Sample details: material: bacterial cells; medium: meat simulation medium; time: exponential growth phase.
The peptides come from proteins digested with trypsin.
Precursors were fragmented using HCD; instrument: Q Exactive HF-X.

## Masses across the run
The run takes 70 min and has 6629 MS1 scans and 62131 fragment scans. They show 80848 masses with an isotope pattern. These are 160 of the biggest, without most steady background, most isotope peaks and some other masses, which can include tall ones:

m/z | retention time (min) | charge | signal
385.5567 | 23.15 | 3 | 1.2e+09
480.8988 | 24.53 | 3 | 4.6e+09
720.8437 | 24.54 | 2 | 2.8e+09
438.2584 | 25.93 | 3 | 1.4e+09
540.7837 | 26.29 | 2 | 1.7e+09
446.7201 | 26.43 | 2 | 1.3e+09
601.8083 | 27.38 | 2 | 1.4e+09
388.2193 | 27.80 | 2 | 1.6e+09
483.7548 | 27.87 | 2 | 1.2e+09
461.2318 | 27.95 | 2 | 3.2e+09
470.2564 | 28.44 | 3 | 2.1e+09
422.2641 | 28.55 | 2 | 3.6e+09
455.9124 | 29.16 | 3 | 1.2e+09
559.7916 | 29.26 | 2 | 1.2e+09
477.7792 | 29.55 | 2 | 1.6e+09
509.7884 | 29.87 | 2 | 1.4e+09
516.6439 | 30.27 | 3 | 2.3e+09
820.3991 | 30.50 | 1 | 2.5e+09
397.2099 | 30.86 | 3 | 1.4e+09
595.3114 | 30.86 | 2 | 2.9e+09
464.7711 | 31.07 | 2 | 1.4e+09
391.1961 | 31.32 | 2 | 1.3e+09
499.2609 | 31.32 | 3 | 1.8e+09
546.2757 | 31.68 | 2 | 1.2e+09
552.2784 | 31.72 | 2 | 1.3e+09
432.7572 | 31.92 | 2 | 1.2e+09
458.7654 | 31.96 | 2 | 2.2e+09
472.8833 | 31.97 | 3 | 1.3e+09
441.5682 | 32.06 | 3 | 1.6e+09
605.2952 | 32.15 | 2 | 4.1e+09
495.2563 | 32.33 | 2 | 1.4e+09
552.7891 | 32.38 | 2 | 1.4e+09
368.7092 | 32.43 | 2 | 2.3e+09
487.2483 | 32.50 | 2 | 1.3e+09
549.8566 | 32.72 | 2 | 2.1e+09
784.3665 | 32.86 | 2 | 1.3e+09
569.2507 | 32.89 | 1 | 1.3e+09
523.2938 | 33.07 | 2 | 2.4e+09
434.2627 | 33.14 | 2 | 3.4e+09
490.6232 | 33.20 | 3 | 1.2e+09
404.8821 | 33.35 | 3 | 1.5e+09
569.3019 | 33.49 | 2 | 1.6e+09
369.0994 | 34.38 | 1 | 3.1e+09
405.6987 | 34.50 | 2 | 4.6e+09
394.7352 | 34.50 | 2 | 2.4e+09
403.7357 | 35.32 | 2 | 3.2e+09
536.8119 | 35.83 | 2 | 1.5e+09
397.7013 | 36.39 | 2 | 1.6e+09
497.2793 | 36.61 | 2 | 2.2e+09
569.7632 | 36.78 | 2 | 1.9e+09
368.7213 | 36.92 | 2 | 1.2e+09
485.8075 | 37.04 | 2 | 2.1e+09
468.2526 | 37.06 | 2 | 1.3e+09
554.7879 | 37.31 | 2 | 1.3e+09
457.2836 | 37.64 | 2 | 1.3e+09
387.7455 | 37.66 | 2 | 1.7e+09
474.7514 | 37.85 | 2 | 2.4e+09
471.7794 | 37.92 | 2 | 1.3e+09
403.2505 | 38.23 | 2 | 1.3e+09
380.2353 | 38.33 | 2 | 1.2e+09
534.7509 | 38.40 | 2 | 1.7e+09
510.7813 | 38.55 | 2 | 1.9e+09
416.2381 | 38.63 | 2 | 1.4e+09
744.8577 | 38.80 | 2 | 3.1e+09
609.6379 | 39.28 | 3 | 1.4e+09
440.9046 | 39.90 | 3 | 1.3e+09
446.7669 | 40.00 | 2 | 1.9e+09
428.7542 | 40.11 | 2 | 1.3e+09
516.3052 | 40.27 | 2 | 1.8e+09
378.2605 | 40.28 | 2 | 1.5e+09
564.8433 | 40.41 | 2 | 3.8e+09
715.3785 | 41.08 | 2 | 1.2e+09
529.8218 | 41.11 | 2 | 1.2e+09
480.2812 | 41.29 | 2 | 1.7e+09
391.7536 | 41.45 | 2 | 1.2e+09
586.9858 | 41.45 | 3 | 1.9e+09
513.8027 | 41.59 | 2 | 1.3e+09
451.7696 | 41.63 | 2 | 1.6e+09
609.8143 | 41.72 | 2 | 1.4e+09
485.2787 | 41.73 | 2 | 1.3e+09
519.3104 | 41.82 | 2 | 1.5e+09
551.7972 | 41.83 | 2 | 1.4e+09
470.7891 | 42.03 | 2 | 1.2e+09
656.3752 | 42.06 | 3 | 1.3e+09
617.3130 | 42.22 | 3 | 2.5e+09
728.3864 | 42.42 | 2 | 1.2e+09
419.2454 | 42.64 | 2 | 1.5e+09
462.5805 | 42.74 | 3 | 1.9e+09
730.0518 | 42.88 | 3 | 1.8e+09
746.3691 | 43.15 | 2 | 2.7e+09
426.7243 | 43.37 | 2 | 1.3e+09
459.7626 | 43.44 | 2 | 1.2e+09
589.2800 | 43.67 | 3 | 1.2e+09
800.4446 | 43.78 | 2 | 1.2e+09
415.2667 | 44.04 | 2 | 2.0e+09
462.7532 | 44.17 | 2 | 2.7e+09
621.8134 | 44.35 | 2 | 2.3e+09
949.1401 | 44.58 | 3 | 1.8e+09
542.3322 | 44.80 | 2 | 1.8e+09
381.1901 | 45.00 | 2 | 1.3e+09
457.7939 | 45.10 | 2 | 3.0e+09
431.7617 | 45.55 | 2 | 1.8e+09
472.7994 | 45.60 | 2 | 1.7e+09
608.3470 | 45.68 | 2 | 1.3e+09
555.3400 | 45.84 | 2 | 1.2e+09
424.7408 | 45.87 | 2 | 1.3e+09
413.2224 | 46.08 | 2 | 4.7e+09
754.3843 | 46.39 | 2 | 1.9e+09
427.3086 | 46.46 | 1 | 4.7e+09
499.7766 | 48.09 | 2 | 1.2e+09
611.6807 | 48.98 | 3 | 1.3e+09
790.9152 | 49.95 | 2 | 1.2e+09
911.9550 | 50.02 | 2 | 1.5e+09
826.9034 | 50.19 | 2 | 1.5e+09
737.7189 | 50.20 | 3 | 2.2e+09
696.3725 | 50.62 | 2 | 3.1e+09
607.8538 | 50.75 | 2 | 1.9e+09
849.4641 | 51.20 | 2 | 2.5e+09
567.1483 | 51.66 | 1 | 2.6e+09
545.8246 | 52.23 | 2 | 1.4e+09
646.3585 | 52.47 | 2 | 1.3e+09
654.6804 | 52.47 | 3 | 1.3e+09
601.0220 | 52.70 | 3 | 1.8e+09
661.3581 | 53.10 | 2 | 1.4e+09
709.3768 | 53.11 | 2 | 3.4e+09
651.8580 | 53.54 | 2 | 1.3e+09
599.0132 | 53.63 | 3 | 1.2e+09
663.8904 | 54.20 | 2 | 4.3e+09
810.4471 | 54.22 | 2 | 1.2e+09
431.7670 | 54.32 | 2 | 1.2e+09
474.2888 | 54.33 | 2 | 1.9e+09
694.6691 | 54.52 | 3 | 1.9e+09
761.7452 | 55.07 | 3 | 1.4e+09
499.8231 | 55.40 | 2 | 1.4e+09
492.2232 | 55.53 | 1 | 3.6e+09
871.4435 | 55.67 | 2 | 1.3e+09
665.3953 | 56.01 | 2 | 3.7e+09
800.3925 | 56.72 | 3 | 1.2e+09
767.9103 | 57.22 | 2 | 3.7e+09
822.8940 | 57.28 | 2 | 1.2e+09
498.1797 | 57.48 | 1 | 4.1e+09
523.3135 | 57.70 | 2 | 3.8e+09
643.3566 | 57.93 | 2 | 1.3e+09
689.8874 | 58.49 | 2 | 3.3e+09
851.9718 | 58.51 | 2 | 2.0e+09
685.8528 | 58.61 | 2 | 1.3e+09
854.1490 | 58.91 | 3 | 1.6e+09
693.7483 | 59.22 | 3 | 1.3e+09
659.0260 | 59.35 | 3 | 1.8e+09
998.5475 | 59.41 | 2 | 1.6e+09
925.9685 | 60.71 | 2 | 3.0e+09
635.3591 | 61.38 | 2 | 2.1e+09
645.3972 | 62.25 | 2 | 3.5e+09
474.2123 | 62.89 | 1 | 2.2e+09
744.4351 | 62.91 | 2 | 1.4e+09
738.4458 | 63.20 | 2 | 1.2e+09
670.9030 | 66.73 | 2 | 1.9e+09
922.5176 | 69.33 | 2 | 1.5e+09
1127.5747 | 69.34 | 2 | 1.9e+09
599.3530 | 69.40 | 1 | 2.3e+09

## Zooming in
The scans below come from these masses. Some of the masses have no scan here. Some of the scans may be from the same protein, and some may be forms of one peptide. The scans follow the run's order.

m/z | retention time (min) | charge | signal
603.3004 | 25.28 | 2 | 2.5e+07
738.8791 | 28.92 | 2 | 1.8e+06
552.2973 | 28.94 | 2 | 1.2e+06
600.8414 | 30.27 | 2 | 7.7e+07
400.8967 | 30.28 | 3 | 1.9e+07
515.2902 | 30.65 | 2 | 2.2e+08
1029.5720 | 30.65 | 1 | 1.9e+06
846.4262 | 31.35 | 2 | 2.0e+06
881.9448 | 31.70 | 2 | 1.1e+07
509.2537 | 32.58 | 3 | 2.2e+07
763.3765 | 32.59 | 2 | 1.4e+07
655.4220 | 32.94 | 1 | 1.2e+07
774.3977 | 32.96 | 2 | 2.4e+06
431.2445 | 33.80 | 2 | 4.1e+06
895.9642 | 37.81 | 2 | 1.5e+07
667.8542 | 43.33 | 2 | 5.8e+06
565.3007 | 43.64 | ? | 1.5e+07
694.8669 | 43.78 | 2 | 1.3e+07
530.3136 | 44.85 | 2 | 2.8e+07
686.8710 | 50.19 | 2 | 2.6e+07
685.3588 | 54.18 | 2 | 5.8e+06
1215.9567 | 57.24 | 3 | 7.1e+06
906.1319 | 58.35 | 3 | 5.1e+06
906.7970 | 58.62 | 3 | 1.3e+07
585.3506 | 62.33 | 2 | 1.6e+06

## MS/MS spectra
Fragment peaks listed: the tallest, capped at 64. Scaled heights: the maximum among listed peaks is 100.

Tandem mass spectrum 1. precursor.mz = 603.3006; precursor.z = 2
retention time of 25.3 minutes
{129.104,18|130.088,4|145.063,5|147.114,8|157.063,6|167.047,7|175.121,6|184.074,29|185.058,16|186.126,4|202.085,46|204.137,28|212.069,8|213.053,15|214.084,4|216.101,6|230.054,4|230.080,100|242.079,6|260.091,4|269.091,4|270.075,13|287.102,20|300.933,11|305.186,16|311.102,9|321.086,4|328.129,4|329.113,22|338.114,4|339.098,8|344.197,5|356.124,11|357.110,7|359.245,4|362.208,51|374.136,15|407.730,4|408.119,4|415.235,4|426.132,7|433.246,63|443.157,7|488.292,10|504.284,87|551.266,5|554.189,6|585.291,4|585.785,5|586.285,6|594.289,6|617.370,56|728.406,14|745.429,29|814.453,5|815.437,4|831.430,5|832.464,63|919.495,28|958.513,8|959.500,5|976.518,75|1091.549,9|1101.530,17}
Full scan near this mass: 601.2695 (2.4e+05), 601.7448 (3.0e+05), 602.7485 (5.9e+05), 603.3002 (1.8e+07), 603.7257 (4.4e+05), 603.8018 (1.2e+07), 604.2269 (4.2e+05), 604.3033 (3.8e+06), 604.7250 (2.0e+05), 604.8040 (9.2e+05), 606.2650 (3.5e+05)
Matched peaks: y1+ 147.114, y2+ 204.137, y3+ 305.186, y4+ 362.208, y5+ 433.246, y6+ 504.284, y7+ 617.370, y8+ 745.429, y9+ 832.464, y10+ 919.495, y11+ 976.518, y12+ 1091.549, b2+ 230.080, b3+ 287.102, b4+ 374.136, y1-H2O+ 129.104, y1-NH3+ 130.088, y2-H2O+ 186.126, y4-H2O+ 344.197, y5-H2O+ 415.235, y8-NH3+ 728.406, y9-H2O+ 814.453, y9-NH3+ 815.437, y9-H2O++ 407.730, y11-H2O+ 958.513, y11-NH3+ 959.500, b2-H2O+ 212.069, b2-NH3+ 213.053, b3-H2O+ 269.091, b3-NH3+ 270.075, b4-H2O+ 356.124, b4-NH3+ 357.110, b5-H2O+ 443.157, a2+ 202.085, p-H2O++ 594.289, int GS 145.063, int SQ 216.101, int DGS-H2O 242.079, int DGS 260.091
Peptide: NDGSSQLAAGTGK
Confidence: very strong

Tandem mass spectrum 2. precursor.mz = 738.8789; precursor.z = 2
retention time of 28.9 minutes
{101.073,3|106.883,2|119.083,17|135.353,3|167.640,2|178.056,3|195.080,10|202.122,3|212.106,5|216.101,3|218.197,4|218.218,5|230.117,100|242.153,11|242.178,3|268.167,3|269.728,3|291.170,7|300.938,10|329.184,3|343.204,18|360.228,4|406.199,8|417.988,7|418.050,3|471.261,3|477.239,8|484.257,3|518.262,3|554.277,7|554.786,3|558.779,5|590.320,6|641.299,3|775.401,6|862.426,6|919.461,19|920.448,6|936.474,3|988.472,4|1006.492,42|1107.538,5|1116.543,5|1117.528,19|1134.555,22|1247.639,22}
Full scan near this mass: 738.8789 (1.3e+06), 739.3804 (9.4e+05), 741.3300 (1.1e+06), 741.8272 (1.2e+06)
Matched peaks: y3+ 291.170, y4+ 406.199, y5+ 477.239, y6+ 590.320, y8+ 775.401, y9+ 862.426, y10+ 919.461, y11+ 1006.492, y12+ 1134.555, y13+ 1247.639, b2+ 230.117, b3+ 343.204, b4+ 471.261, y11-H2O+ 988.472, y12-H2O+ 1116.543, y12-NH3+ 1117.528, y12-H2O++ 558.779, b2-H2O+ 212.106, a2+ 202.122, int QS 216.101, int QI 242.153, int IQS 329.184, imm Q 101.073
Peptide: TQIQSGSGQLADGSK
Confidence: very strong

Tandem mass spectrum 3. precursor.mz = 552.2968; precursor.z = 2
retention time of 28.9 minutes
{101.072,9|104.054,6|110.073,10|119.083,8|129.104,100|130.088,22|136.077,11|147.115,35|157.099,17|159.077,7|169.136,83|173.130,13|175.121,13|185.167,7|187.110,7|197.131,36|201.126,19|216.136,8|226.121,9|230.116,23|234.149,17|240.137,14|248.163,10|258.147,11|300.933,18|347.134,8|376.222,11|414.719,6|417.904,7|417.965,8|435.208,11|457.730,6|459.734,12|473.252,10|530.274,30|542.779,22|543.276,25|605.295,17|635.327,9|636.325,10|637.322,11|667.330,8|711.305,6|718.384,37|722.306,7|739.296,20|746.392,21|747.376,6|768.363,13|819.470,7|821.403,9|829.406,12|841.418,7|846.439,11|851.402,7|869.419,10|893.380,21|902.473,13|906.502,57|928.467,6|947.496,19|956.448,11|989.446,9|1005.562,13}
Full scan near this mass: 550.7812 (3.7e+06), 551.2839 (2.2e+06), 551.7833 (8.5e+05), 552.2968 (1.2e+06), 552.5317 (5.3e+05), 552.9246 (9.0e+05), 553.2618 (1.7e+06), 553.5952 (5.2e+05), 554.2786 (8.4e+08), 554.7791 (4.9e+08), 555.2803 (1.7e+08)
Matched peaks: y1+ 147.115, y2+ 248.163, y4+ 376.222, y6+ 605.295, y7+ 718.384, y8+ 846.439, y9+ 947.496, b2+ 157.099, b3+ 258.147, y1-NH3+ 130.088, y8-NH3+ 829.406, y8-H2O++ 414.719, b3-H2O+ 240.137, b8-NH3+ 768.363, a2+ 129.104, int GAT 230.116, imm Q 101.072
Peptide: GVTQLNDGATK
Confidence: very strong

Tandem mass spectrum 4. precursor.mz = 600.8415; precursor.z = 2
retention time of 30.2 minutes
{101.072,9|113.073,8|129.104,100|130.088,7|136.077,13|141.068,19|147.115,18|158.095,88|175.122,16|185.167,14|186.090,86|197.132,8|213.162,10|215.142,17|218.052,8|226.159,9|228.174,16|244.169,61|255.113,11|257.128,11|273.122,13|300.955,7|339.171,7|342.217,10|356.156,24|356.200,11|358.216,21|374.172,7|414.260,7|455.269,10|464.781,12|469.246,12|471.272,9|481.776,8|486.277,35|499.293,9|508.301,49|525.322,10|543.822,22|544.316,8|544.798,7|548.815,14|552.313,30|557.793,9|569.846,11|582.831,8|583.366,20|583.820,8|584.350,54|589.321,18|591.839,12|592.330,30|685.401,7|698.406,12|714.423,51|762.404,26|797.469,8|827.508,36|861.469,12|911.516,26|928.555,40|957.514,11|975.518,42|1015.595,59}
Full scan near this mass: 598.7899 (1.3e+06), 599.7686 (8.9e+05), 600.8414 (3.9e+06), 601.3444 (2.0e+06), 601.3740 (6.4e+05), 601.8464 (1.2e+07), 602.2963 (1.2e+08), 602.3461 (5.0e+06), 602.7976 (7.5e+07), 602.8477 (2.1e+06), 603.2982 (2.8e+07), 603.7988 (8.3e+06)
Matched peaks: y1+ 147.115, y2+ 244.169, y3+ 358.216, y6+ 714.423, y7+ 827.508, y7++ 414.260, y8+ 928.555, y8++ 464.781, y9+ 1015.595, y9++ 508.301, y10++ 543.822, b2+ 186.090, b3+ 273.122, b4+ 374.172, b9+ 957.514, y1-H2O+ 129.104, y1-NH3+ 130.088, y2-H2O+ 226.159, y9-H2O++ 499.293, b3-H2O+ 255.113, b4-H2O+ 356.156, b5-H2O+ 469.246, a2+ 158.095, p-H2O++ 591.839, p-NH3++ 592.330, int TL-H2O 197.132, int TL 215.142
Peptide: NASTLLDKNPK
Confidence: very strong

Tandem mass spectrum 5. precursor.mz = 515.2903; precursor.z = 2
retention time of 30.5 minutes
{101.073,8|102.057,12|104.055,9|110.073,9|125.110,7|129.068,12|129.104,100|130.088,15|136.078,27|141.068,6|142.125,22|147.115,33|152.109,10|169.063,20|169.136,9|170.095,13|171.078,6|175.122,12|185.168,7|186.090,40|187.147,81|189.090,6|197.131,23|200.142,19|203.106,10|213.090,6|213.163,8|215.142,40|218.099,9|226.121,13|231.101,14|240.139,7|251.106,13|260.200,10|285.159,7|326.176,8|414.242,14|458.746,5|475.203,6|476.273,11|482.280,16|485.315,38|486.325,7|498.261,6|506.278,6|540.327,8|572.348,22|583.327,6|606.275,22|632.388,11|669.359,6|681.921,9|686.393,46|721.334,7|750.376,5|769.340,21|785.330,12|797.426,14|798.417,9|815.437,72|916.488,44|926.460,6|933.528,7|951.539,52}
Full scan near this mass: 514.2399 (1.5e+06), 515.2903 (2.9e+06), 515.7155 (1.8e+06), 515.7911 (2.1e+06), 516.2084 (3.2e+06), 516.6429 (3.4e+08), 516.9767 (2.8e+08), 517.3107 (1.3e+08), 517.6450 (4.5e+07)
Matched peaks: y1+ 147.115, y2+ 260.200, y4+ 485.315, y5+ 572.348, y6+ 686.393, y7+ 815.437, y8+ 916.488, y8++ 458.746, b2+ 215.142, y1-H2O+ 129.104, y1-NH3+ 130.088, y7-H2O+ 797.426, y7-NH3+ 798.417, b2-H2O+ 197.131, b3-H2O+ 326.176, a2+ 187.147, int TE-CO 203.106, int TE-H2O 213.090, int PQ 226.121, int TE 231.101, imm Q 101.073, imm E 102.057
Peptide: LTENSPQLK
Confidence: very strong

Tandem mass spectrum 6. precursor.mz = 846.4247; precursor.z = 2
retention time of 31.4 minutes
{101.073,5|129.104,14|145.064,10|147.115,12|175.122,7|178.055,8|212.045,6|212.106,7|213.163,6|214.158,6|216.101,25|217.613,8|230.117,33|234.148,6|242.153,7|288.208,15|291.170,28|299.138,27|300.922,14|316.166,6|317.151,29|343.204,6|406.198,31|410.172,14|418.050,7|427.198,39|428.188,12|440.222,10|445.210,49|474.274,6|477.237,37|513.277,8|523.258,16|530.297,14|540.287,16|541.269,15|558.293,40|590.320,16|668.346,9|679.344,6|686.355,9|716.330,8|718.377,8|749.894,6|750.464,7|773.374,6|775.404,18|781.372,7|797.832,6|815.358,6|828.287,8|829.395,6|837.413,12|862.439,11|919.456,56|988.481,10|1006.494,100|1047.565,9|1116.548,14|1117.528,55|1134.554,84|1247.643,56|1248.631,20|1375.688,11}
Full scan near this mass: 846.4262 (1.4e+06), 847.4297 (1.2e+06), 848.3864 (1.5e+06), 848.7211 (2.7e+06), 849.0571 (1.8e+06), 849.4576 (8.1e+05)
Against scan 2, this peptide measures about 215.09 Da heavier. Recurring here: that scan's y5+, y6+, y8+, y9+, y10+, y11+, y12+ and y13+. Moved by the same mass: scan 2's b2+ to 445.210 (b5+ here), b3+ to 558.293 (b6+ here), b4+ to 686.355 (b7+ here).
Matched peaks: y1+ 147.115, y2+ 234.148, y3+ 291.170, y4+ 406.198, y5+ 477.237, y6+ 590.320, y7+ 718.377, y8+ 775.404, y9+ 862.439, y10+ 919.456, y11+ 1006.494, y12+ 1134.554, y13+ 1247.643, y14+ 1375.688, b2+ 145.064, b3+ 216.101, b4+ 317.151, b5+ 445.210, b6+ 558.293, b7+ 686.355, y1-H2O+ 129.104, y11-H2O+ 988.481, y12-H2O+ 1116.548, y12-NH3+ 1117.528, y14-H2O++ 679.344, b4-H2O+ 299.138, b5-H2O+ 427.198, b5-NH3+ 428.188, b6-H2O+ 540.287, b6-NH3+ 541.269, b7-H2O+ 668.346, a6+ 530.297, p-H2O++ 837.413, int TQ-H2O 212.106, int QI-CO 214.158, int TQ 230.117, int QI 242.153, int TQI 343.204, imm Q 101.073
Peptide: SGATQIQSGSGQLADGSK
Confidence: very strong

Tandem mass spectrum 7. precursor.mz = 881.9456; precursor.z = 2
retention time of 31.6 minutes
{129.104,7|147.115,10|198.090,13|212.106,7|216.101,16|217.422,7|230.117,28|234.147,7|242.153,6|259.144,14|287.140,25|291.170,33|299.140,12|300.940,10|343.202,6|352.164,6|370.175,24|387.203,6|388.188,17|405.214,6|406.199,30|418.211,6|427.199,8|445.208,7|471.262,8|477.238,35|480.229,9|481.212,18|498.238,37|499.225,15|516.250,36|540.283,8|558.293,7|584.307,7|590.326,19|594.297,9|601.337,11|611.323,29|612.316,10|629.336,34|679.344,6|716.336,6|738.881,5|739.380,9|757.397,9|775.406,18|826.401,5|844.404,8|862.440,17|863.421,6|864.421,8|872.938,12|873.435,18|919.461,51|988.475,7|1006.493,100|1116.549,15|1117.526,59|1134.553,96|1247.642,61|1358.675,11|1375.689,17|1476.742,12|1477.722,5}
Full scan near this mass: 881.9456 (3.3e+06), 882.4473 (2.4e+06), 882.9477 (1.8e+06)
Against scan 6, the neutral mass is about 71.04 Da heavier. The peaks in common include scan 6's y6+, y8+, y9+, y10+, y11+, y12+, y13+ and y14+. Shifted by that mass: scan 6's b2+ to 216.101 (b3+ here), b3+ to 287.140 (b4+ here), b4+ to 388.188 (b5+ here), b5+ to 516.250 (b6+ here), b6+ to 629.336 (b7+ here).
Matched peaks: y1+ 147.115, y2+ 234.147, y3+ 291.170, y4+ 406.199, y5+ 477.238, y6+ 590.326, y8+ 775.406, y9+ 862.440, y10+ 919.461, y11+ 1006.493, y12+ 1134.553, y13+ 1247.642, y14+ 1375.689, y15+ 1476.742, y15++ 738.881, b3+ 216.101, b4+ 287.140, b5+ 388.188, b6+ 516.250, b7+ 629.336, b8+ 757.397, b11+ 988.475, y1-H2O+ 129.104, y12-H2O+ 1116.549, y12-NH3+ 1117.526, y14-NH3+ 1358.675, y14-H2O++ 679.344, b3-H2O+ 198.090, b5-H2O+ 370.175, b6-H2O+ 498.238, b6-NH3+ 499.225, b7-H2O+ 611.323, b7-NH3+ 612.316, b8-H2O+ 739.380, a4+ 259.144, a7+ 601.337, p-H2O++ 872.938, p-NH3++ 873.435, int TQ-H2O 212.106, int TQ 230.117, int QI 242.153, int TQI 343.202, int TQIQ 471.262
Peptide: ASGATQIQSGSGQLADGSK
Confidence: very strong

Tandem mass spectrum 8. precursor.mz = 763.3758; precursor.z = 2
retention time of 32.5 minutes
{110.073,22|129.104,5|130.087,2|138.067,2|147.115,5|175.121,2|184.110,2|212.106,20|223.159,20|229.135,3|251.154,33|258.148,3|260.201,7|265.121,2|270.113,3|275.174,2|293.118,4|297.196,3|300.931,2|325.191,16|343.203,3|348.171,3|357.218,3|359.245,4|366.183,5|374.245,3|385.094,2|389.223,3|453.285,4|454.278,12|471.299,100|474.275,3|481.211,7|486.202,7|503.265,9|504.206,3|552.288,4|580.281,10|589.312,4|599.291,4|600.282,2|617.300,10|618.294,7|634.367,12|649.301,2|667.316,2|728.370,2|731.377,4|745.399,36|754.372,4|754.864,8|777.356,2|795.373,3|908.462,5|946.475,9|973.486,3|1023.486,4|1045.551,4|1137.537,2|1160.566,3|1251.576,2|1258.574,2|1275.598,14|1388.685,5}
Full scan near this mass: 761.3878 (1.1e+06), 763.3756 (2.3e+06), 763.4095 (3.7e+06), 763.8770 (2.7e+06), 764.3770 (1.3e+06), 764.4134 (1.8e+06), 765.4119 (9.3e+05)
Matched peaks: y1+ 147.115, y2+ 275.174, y3+ 389.223, y4+ 503.265, y5+ 618.294, y6+ 731.377, y8+ 946.475, y9+ 1045.551, y10+ 1160.566, y11+ 1275.598, y12+ 1388.685, b2+ 251.154, b3+ 366.183, b4+ 481.211, b5+ 580.281, b6+ 667.316, b7+ 795.373, b8+ 908.462, b9+ 1023.486, b10+ 1137.537, b11+ 1251.576, y1-H2O+ 129.104, y1-NH3+ 130.087, y2-NH3+ 258.148, y5-H2O+ 600.282, y11-NH3+ 1258.574, b3-H2O+ 348.171, b6-H2O+ 649.301, b7-H2O+ 777.356, a2+ 223.159, a5+ 552.288, p-H2O++ 754.372, p-NH3++ 754.864, imm H 110.073
Peptide: HLDDVSQLDNNQK
Confidence: very strong

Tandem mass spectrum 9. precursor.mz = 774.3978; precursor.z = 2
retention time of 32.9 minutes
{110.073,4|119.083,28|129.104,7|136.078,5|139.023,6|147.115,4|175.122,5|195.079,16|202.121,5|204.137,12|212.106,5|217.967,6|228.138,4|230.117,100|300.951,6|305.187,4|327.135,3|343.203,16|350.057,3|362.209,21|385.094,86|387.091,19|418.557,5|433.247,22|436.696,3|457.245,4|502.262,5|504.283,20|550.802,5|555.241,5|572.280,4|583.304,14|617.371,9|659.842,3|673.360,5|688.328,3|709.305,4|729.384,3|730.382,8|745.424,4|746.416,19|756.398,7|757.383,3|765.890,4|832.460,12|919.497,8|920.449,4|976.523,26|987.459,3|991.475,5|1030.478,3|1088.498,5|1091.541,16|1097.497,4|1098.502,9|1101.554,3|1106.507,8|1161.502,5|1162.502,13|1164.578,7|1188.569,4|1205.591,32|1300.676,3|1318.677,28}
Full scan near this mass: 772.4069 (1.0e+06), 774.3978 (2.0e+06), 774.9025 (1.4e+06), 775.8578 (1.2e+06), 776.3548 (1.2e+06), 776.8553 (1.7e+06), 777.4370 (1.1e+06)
Relative to scan 1, the neutral mass is about 342.19 Da heavier. Recurring here: scan 1's y5+, y6+, y7+, y8+, y9+, y10+, y11+ and y12+. Shifted by that mass: scan 1's b2+ to 572.280 (b5+ here).
Matched peaks: y1+ 147.115, y2+ 204.137, y3+ 305.187, y4+ 362.209, y5+ 433.247, y6+ 504.283, y7+ 617.371, y8+ 745.424, y9+ 832.460, y10+ 919.497, y11+ 976.523, y12+ 1091.541, y13+ 1205.591, y14+ 1318.677, y14++ 659.842, b2+ 230.117, b3+ 343.203, b4+ 457.245, b5+ 572.280, y1-H2O+ 129.104, y13-NH3+ 1188.569, y14-H2O+ 1300.676, b2-H2O+ 212.106, b5-NH3+ 555.241, a2+ 202.121, p-NH3++ 765.890, int LN 228.138
Peptide: TQLNDGSSQLAAGTGK
Confidence: very strong

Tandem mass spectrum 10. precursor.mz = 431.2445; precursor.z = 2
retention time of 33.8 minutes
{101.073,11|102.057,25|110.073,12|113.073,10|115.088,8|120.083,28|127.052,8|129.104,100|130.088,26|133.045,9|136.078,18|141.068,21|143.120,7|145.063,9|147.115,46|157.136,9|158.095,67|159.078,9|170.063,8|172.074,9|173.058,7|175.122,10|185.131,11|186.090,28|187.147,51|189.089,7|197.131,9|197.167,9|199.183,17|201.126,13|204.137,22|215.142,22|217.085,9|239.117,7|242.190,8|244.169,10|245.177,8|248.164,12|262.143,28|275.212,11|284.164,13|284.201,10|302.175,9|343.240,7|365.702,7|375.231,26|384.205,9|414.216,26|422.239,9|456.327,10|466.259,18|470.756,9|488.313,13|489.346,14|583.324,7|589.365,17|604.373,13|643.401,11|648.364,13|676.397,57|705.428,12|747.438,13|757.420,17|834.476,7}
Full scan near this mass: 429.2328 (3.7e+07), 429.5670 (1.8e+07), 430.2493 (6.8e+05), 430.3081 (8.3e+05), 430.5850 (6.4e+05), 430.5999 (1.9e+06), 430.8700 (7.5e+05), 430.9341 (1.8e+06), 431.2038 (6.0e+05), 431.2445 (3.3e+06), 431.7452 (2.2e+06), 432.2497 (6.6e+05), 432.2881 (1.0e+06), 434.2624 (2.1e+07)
Relative to scan 4, this peptide measures about 339.19 Da lighter. Recurring here: that scan's b2+ and y1+. Shifted by that mass: scan 4's y6+ to 375.231 (y3+ here), y7+ to 488.313 (y4+ here), y8+ to 589.365 (y5+ here), y9+ to 676.397 (y6+ here).
Matched peaks: y1+ 147.115, y2+ 262.143, y3+ 375.231, y4+ 488.313, y5+ 589.365, y6+ 676.397, y7+ 747.438, b2+ 186.090, y1-H2O+ 129.104, y1-NH3+ 130.088, a2+ 158.095, p-H2O++ 422.239, int STL-H2O 284.164, int STL 302.175
Peptide: NASTLLDK
Confidence: very strong
Looks chimeric with: KITLETDTLKK (3+, m/z 430.60): b2+ 242.190, y2+ 275.212, b3+ 343.240, b4+ 456.327, y4+ 489.346, y5+ 604.373, y6+ 705.428

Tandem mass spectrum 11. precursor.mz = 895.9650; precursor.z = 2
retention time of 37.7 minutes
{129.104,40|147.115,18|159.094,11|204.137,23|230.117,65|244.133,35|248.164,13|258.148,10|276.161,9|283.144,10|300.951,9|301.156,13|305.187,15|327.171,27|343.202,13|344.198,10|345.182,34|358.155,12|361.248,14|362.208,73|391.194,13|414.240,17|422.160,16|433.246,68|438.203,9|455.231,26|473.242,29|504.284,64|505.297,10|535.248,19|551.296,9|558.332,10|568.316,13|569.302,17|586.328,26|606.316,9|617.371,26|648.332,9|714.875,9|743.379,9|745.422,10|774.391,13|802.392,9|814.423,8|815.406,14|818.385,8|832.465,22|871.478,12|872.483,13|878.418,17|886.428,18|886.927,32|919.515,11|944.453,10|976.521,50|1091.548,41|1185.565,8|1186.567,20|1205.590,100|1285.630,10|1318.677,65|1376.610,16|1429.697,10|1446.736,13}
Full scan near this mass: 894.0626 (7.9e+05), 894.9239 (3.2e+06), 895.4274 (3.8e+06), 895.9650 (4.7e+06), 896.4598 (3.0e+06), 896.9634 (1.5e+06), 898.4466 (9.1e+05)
Relative to scan 9, the neutral mass is about 243.13 Da heavier. Recurring here: that scan's y5+, y6+, y7+, y9+, y11+, y12+, y13+ and y14+. Shifted by that mass: scan 9's b2+ to 473.242 (b5+ here), b3+ to 586.328 (b6+ here), b5+ to 815.406 (b8+ here).
Matched peaks: y1+ 147.115, y2+ 204.137, y3+ 305.187, y4+ 362.208, y5+ 433.246, y6+ 504.284, y7+ 617.371, y9+ 832.465, y11+ 976.521, y12+ 1091.548, y13+ 1205.590, y14+ 1318.677, y15+ 1446.736, y16++ 774.391, b3+ 244.133, b4+ 345.182, b5+ 473.242, b6+ 586.328, b8+ 815.406, y1-H2O+ 129.104, y4-H2O+ 344.198, b4-H2O+ 327.171, b5-H2O+ 455.231, b6-H2O+ 568.316, b6-NH3+ 569.302, a6+ 558.332, int TQ 230.117, int GVT 258.148, int AAGT 301.156, int TQL 343.202
Peptide: SGVTQLNDGSSQLAAGTGK
Confidence: very strong

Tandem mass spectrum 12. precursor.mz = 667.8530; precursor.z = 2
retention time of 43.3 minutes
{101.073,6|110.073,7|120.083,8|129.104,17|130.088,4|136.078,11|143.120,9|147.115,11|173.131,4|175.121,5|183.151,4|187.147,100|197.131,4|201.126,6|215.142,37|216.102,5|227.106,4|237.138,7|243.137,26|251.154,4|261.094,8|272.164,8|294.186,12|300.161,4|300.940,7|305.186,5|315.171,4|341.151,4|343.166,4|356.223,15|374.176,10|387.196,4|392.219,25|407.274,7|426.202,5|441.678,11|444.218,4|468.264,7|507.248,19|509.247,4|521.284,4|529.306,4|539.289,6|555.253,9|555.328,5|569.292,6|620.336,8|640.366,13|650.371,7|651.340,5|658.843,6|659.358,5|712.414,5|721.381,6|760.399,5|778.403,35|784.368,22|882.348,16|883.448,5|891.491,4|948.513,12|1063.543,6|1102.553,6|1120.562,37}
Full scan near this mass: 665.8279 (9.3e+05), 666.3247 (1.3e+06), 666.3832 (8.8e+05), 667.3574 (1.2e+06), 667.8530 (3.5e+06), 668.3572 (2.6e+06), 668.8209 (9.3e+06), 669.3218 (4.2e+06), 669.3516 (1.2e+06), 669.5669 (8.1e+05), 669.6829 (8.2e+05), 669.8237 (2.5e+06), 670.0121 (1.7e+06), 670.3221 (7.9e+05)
Matched peaks: y1+ 147.115, y3+ 305.186, y4+ 392.219, y5+ 507.248, y6+ 620.336, y7+ 721.381, y8+ 778.403, y9+ 891.491, y10+ 948.513, y11+ 1063.543, y12+ 1120.562, b2+ 215.142, b3+ 272.164, b4+ 387.196, b5+ 444.218, y1-H2O+ 129.104, y1-NH3+ 130.088, y8-H2O+ 760.399, y12-H2O+ 1102.553, b2-H2O+ 197.131, b5-H2O+ 426.202, b6-H2O+ 539.289, a2+ 187.147, p-H2O++ 658.843, int LGDG 343.166
Peptide: TLGDGLGTLN[+0.9840]SGTK
Confidence: very strong

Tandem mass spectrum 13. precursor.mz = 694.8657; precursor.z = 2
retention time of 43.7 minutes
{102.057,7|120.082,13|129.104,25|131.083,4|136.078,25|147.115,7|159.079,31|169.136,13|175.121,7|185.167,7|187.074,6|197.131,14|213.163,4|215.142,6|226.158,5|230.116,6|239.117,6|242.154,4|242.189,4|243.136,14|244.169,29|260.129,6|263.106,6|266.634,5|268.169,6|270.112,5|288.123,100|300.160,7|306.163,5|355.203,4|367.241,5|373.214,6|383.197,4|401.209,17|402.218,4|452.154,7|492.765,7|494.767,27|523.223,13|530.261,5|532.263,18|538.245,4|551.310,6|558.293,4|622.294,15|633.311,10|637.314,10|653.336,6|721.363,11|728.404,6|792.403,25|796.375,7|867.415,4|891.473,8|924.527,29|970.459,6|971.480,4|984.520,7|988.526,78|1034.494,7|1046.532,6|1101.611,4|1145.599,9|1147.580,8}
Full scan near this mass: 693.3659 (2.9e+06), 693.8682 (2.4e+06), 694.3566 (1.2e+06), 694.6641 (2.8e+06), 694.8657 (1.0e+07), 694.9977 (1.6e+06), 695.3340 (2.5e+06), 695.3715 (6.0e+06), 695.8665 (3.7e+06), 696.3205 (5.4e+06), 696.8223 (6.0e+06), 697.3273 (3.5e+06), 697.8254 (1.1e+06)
Matched peaks: y1+ 147.115, y4+ 523.223, y5+ 622.294, y6+ 721.363, y7+ 792.403, y8+ 891.473, y9+ 988.526, y9++ 494.767, y10+ 1101.611, y10++ 551.310, b2+ 159.079, b3+ 288.123, b4+ 401.209, y1-H2O+ 129.104, y5-CH4SO+ 558.293, y7-CH4SO+ 728.404, y9-CH4SO+ 924.527, b3-H2O+ 270.112, b4-H2O+ 383.197, a2+ 131.083, a3+ 260.129, a4+ 373.214, int PV-CO 169.136, int GE 187.074, int PV 197.131, int EL-CO 215.142, int EL 243.136, int PVA 268.169, int GEL 300.160, int PVAV 367.241, imm E 102.057
Peptide: TGELPVAVVNM[+15.9949]DK
Confidence: very strong

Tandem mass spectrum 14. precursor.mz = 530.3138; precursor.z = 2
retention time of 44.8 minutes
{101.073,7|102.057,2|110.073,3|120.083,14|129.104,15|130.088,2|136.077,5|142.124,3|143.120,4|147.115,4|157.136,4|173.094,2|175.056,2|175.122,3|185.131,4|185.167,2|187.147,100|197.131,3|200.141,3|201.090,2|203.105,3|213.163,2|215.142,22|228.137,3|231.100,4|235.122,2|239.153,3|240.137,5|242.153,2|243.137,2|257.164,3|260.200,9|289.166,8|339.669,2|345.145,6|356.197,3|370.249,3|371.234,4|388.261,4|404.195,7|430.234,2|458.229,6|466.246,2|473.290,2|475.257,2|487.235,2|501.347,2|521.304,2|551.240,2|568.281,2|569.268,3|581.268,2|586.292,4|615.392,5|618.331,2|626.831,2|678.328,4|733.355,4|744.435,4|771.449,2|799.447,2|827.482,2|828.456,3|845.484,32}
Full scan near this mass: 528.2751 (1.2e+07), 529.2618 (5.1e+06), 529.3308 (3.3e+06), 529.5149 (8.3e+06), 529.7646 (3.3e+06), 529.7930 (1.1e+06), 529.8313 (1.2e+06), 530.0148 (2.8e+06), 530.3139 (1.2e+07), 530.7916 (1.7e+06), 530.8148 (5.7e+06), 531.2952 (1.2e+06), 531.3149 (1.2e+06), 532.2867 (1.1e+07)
Matched peaks: y2+ 260.200, y3+ 388.261, y4+ 501.347, y5+ 615.392, y6+ 744.435, y7+ 845.484, b2+ 215.142, y3-H2O+ 370.249, y3-NH3+ 371.234, y7-NH3+ 828.456, b2-H2O+ 197.131, a2+ 187.147, p-H2O++ 521.304, int NL-CO 200.141, int TE-CO 203.105, int NL 228.137, int TE 231.100, int LQ 242.153, int QK 257.164, int TEN 345.145, int NLQ 356.197, int ITEN 458.229, imm Q 101.073, imm E 102.057
Peptide: TITENLQKL
Confidence: very strong

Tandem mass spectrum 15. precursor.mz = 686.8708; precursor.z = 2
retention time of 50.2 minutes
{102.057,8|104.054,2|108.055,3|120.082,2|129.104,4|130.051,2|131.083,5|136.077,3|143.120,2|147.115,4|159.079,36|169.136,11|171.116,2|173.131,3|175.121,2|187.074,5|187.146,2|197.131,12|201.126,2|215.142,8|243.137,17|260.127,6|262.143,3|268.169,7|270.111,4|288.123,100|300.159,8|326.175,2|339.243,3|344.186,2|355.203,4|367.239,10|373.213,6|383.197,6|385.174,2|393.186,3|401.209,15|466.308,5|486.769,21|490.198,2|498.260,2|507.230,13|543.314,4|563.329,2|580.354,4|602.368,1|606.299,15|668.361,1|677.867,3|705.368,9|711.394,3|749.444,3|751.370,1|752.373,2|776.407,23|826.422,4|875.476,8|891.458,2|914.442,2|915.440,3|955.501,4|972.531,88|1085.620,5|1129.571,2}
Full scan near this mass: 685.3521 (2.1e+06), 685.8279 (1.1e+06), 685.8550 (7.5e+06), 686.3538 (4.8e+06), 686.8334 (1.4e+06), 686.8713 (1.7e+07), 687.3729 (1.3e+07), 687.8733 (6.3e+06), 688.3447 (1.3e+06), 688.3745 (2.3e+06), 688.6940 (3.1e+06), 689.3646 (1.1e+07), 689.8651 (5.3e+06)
Against scan 13, this peptide measures about 15.99 Da lighter. The peaks in common include scan 13's b2+, b3+, b4+ and y1+. Moved by the same mass: that scan's y4+ to 507.230, y5+ to 606.299, y6+ to 705.368, y7+ to 776.407, y8+ to 875.476.
Matched peaks: y1+ 147.115, y2+ 262.143, y3+ 393.186, y4+ 507.230, y5+ 606.299, y6+ 705.368, y7+ 776.407, y8+ 875.476, y9+ 972.531, y9++ 486.769, y10+ 1085.620, y10++ 543.314, b2+ 159.079, b3+ 288.123, b4+ 401.209, b5+ 498.260, y1-H2O+ 129.104, y4-NH3+ 490.198, y6-H2O++ 344.186, y9-NH3+ 955.501, b3-H2O+ 270.111, b4-H2O+ 383.197, a2+ 131.083, a3+ 260.127, a4+ 373.213, p-H2O++ 677.867, int VA-CO 143.120, int PV-CO 169.136, int VA 171.116, int GE 187.074, int PV 197.131, int EL-CO 215.142, int EL 243.137, int PVA 268.169, int GEL 300.159, int PVAV 367.239, int PVAVV 466.308, int PVAVVN 580.354, imm E 102.057, imm M 104.054
Peptide: TGELPVAVVNMDK
Confidence: very strong

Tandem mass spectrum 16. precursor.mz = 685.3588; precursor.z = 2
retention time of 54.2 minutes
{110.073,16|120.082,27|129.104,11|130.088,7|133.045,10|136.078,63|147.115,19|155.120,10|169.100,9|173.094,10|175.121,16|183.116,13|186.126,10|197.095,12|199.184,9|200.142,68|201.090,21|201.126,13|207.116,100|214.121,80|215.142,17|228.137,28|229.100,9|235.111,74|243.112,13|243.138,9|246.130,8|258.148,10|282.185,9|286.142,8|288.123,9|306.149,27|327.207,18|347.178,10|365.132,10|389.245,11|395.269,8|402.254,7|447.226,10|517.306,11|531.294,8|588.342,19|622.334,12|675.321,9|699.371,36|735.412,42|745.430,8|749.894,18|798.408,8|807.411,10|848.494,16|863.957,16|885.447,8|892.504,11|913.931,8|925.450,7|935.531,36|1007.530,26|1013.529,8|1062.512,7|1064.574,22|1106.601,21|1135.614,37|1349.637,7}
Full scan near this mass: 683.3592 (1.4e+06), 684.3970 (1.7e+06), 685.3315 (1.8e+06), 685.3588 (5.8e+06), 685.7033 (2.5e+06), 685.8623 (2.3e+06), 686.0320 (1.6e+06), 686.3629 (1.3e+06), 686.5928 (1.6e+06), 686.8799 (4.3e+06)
Matched peaks: y1+ 147.115, y3+ 389.245, y4+ 517.306, y5+ 588.342, y6+ 735.412, y7+ 848.494, y8+ 935.531, y9+ 1064.574, y10+ 1135.614, b2+ 235.111, b3+ 306.149, y1-H2O+ 129.104, y1-NH3+ 130.088, y2-H2O+ 258.148, a2+ 207.116, int AE-CO 173.094, int SI-H2O 183.116, int AE 201.090, int SI 201.126, int IE-CO 215.142, int IE 243.138, int AES 288.123, int FAQ 347.178, imm F 120.082, imm Y 136.078
Peptide: AYAESIFAQIEK
Confidence: strong
Looks chimeric with: VNIIDTPGHVDFTIEVQR (3+, m/z 685.04): y1+ 175.121, b2+ 214.121, b3+ 327.207, y3+ 402.254, y4+ 531.294, y6+ 745.430, y7+ 892.504, y8+ 1007.530, y9+ 1106.601

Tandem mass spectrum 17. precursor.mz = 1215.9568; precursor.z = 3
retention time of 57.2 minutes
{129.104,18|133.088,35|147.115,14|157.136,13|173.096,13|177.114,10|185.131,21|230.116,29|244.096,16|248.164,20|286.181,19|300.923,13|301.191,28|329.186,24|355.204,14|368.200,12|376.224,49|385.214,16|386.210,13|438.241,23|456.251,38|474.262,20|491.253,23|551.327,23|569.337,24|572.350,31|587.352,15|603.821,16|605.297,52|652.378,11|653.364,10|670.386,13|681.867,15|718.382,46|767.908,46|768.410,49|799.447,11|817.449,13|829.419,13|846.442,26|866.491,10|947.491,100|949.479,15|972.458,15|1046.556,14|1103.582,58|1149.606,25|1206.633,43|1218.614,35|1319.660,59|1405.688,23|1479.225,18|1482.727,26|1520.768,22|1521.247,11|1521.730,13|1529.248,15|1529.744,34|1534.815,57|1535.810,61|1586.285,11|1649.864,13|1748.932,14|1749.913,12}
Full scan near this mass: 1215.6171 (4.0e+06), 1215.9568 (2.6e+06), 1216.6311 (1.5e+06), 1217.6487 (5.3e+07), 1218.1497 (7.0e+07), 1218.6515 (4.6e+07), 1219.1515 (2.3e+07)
Matched peaks: y1+ 147.115, y2+ 248.164, y4+ 376.224, y5+ 491.253, y6+ 605.297, y7+ 718.382, y8+ 846.442, y9+ 947.491, y10+ 1046.556, y11+ 1103.582, y12+ 1218.614, y13+ 1319.660, y14+ 1482.727, y27++ 1405.688, y28++ 1479.225, y29++ 1529.744, y30++ 1586.285, b2+ 185.131, b3+ 286.181, b5+ 474.262, b6+ 587.352, b16+ 1649.864, b17+ 1748.932, b29++ 1520.768, y1-H2O+ 129.104, y3-H2O+ 301.191, y8-NH3+ 829.419, y29-NH3++ 1521.247, b4-H2O+ 355.204, b5-H2O+ 456.251, b6-H2O+ 569.337, b7-H2O+ 670.386, b8-H2O+ 817.449, a2+ 157.136, int AT 173.096, int TQ 230.116, int DGA 244.096, int VTQ 329.186, int VGLD 385.214, int GVTQ 386.210
Peptide: LATSTITFSDGANKLEVGLDQ[+0.9840]YTDGVTQLNDGATK at M+1
Confidence: moderate
Runners-up: LATSTITFSDGAN[+0.9840]KLEVGLDQYTDGVTQLNDGATK at M+1 [very weak]

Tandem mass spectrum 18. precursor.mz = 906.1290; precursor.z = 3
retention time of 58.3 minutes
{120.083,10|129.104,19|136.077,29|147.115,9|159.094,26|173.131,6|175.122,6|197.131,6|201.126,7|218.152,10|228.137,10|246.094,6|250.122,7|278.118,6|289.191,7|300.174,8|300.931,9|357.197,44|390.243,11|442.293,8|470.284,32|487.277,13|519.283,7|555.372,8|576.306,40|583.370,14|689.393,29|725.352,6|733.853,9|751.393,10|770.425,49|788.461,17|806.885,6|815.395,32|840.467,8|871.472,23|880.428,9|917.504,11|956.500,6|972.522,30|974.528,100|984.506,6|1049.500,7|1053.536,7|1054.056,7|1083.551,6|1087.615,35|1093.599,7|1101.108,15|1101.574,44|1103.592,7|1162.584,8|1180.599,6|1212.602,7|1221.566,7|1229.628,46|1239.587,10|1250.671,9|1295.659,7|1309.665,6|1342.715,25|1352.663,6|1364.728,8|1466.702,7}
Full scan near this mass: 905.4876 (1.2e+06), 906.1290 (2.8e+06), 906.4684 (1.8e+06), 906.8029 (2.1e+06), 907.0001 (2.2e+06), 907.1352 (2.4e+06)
Matched peaks: y1+ 147.115, y2+ 218.152, y3+ 289.191, y4+ 390.243, y5+ 519.283, y6+ 576.306, y7+ 689.393, y8+ 788.461, y9+ 917.504, y10+ 974.528, y11+ 1087.615, y12+ 1250.671, y13+ 1364.728, b4+ 487.277, b6+ 751.393, b7+ 880.428, b11+ 1239.587, b12+ 1352.663, b13+ 1466.702, b13++ 733.853, b14++ 815.395, y1-H2O+ 129.104, y2-NH3+ 201.126, b11-H2O+ 1221.566, b13-NH3++ 725.352, b14-NH3++ 806.885, int NI 228.137, int MN 246.094, int NY-CO 250.122, int NY 278.118, imm Y 136.077
Peptide: KMNITYETNGSLNYIGEVIGETAAK
Confidence: strong
Looks chimeric with: GIWLLQETTPEQLQR (2+, m/z 906.50): y1+ 175.122, b3+ 357.197, b4+ 470.284, b5+ 583.370, y6+ 770.425, b7+ 840.467, y7+ 871.472, y8+ 972.522, y9+ 1101.574, y10+ 1229.628, y11+ 1342.715

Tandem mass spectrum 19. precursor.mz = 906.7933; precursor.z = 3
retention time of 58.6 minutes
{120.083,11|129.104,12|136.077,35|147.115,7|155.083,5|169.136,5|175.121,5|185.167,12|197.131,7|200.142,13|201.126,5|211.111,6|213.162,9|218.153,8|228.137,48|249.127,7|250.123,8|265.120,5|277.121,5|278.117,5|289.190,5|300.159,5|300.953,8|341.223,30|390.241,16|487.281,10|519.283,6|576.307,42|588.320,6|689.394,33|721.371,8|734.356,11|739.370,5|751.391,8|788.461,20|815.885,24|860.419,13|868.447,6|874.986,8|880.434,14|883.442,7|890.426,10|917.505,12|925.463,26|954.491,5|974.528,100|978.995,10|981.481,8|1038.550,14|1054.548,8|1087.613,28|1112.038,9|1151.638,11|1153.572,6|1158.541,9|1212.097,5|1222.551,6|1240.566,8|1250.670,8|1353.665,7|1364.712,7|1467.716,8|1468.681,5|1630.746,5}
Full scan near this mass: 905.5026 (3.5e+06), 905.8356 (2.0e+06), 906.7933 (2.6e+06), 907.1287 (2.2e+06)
Matched peaks: y1+ 147.115, y2+ 218.153, y3+ 289.190, y4+ 390.241, y5+ 519.283, y6+ 576.307, y7+ 689.394, y8+ 788.461, y9+ 917.505, y10+ 974.528, y11+ 1087.613, y12+ 1250.670, y13+ 1364.712, b4+ 487.281, b5+ 588.320, b6+ 751.391, b7+ 880.434, b8+ 981.481, b11+ 1240.566, b12+ 1353.665, b13++ 734.356, b14+ 1630.746, b14++ 815.885, y1-H2O+ 129.104, y2-H2O+ 200.142, y2-NH3+ 201.126, b11-H2O+ 1222.551, int VI-CO 185.167, int VI 213.162, int NI 228.137, int NY-CO 250.123, int TY 265.120, int NY 278.117, int IGE 300.159, imm Y 136.077
Peptide: KMNITYETN[+0.9840]GSLNYIGEVIGETAAK at M+1
Confidence: strong

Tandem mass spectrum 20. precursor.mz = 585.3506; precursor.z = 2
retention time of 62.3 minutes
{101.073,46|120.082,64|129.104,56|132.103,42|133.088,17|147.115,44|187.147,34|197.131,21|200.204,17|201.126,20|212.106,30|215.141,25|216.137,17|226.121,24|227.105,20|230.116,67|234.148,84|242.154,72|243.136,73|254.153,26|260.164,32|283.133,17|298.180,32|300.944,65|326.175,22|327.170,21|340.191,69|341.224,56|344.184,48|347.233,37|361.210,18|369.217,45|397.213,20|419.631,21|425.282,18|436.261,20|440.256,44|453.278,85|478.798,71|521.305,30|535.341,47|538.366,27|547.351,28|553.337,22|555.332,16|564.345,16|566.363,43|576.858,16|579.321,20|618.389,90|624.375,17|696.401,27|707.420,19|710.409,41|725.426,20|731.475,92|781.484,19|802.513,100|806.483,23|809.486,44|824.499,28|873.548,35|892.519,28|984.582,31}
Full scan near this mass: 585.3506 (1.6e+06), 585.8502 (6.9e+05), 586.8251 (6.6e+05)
Matched peaks: y1+ 132.103, y2+ 260.164, y3+ 361.210, b3+ 340.191, b4+ 453.278, b5+ 566.363, b8+ 809.486, y2-H2O+ 242.154, y2-NH3+ 243.136, y3-NH3+ 344.184, b9-H2O+ 892.519, a4+ 425.282, a5+ 538.366, imm Q 101.073
Peptide: LPELISGVTQL
Confidence: very strong

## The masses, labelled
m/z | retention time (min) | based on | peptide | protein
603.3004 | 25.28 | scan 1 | NDGSSQLAAGTGK | YhgE/Pip domain-containing protein (A0AAW9K0X0)
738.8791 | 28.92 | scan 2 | TQIQSGSGQLADGSK | YhgE/Pip domain-containing protein (A0AAW9K0X0)
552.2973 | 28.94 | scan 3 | GVTQLNDGATK | YhgE/Pip domain-containing protein (A0AAW9K0X0)
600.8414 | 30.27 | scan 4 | NASTLLDKNPK | YhgE/Pip domain-containing protein (A0AAW9K0X0)
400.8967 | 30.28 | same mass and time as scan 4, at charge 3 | NASTLLDKNPK | YhgE/Pip domain-containing protein (A0AAW9K0X0)
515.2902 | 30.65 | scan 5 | LTENSPQLK | YhgE/Pip domain-containing protein (A0AAW9K0X0)
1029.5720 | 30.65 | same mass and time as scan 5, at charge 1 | LTENSPQLK | YhgE/Pip domain-containing protein (A0AAW9K0X0)
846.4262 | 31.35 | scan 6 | SGATQIQSGSGQLADGSK | YhgE/Pip domain-containing protein (A0AAW9K0X0)
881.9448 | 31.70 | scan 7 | ASGATQIQSGSGQLADGSK | YhgE/Pip domain-containing protein (A0AAW9K0X0)
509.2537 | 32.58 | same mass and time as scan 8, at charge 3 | HLDDVSQLDNNQK | YhgE/Pip domain-containing protein (A0AAW9K0X0)
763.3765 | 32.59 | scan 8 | HLDDVSQLDNNQK | YhgE/Pip domain-containing protein (A0AAW9K0X0)
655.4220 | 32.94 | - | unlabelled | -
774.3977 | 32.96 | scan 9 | TQLNDGSSQLAAGTGK | YhgE/Pip domain-containing protein (A0AAW9K0X0)
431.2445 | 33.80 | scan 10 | NASTLLDK | YhgE/Pip domain-containing protein (A0AAW9K0X0)
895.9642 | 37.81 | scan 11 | SGVTQLNDGSSQLAAGTGK | YhgE/Pip domain-containing protein (A0AAW9K0X0)
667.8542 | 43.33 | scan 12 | TLGDGLGTLN[+0.9840]SGTK | YhgE/Pip domain-containing protein (A0AAW9K0X0)
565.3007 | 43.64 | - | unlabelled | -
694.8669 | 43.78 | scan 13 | TGELPVAVVNM[+15.9949]DK | YhgE/Pip domain-containing protein (A0AAW9K0X0)
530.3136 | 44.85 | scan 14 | TITENLQKL | YhgE/Pip domain-containing protein (A0AAW9K0X0)
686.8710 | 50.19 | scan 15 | TGELPVAVVNMDK | YhgE/Pip domain-containing protein (A0AAW9K0X0)
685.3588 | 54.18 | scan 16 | AYAESIFAQIEK | YhgE/Pip domain-containing protein (A0AAW9K0X0)
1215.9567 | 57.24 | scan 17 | LATSTITFSDGANKLEVGLDQ[+0.9840]YTDGVTQLNDGATK at M+1 (uncertain) | YhgE/Pip domain-containing protein (A0AAW9K0X0)
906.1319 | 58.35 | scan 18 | KMNITYETNGSLNYIGEVIGETAAK | YhgE/Pip domain-containing protein (A0AAW9K0X0)
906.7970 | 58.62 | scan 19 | KMNITYETN[+0.9840]GSLNYIGEVIGETAAK at M+1 | YhgE/Pip domain-containing protein (A0AAW9K0X0)
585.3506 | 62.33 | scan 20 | LPELISGVTQL | YhgE/Pip domain-containing protein (A0AAW9K0X0)

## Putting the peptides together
- Scans 1, 2, 3, 4, 5, 6, 7, 8, 9, 10, 11, 12, 13, 14, 15, 16, 17, 18, 19 and 20: 18 peptides of YhgE/Pip domain-containing protein (RAK27_01965, A0AAW9K0X0). These scans cover residues 48-60, 117-152, 165-176, 204-246, 523-555, 562-594 and 824-836 of its 842 residues.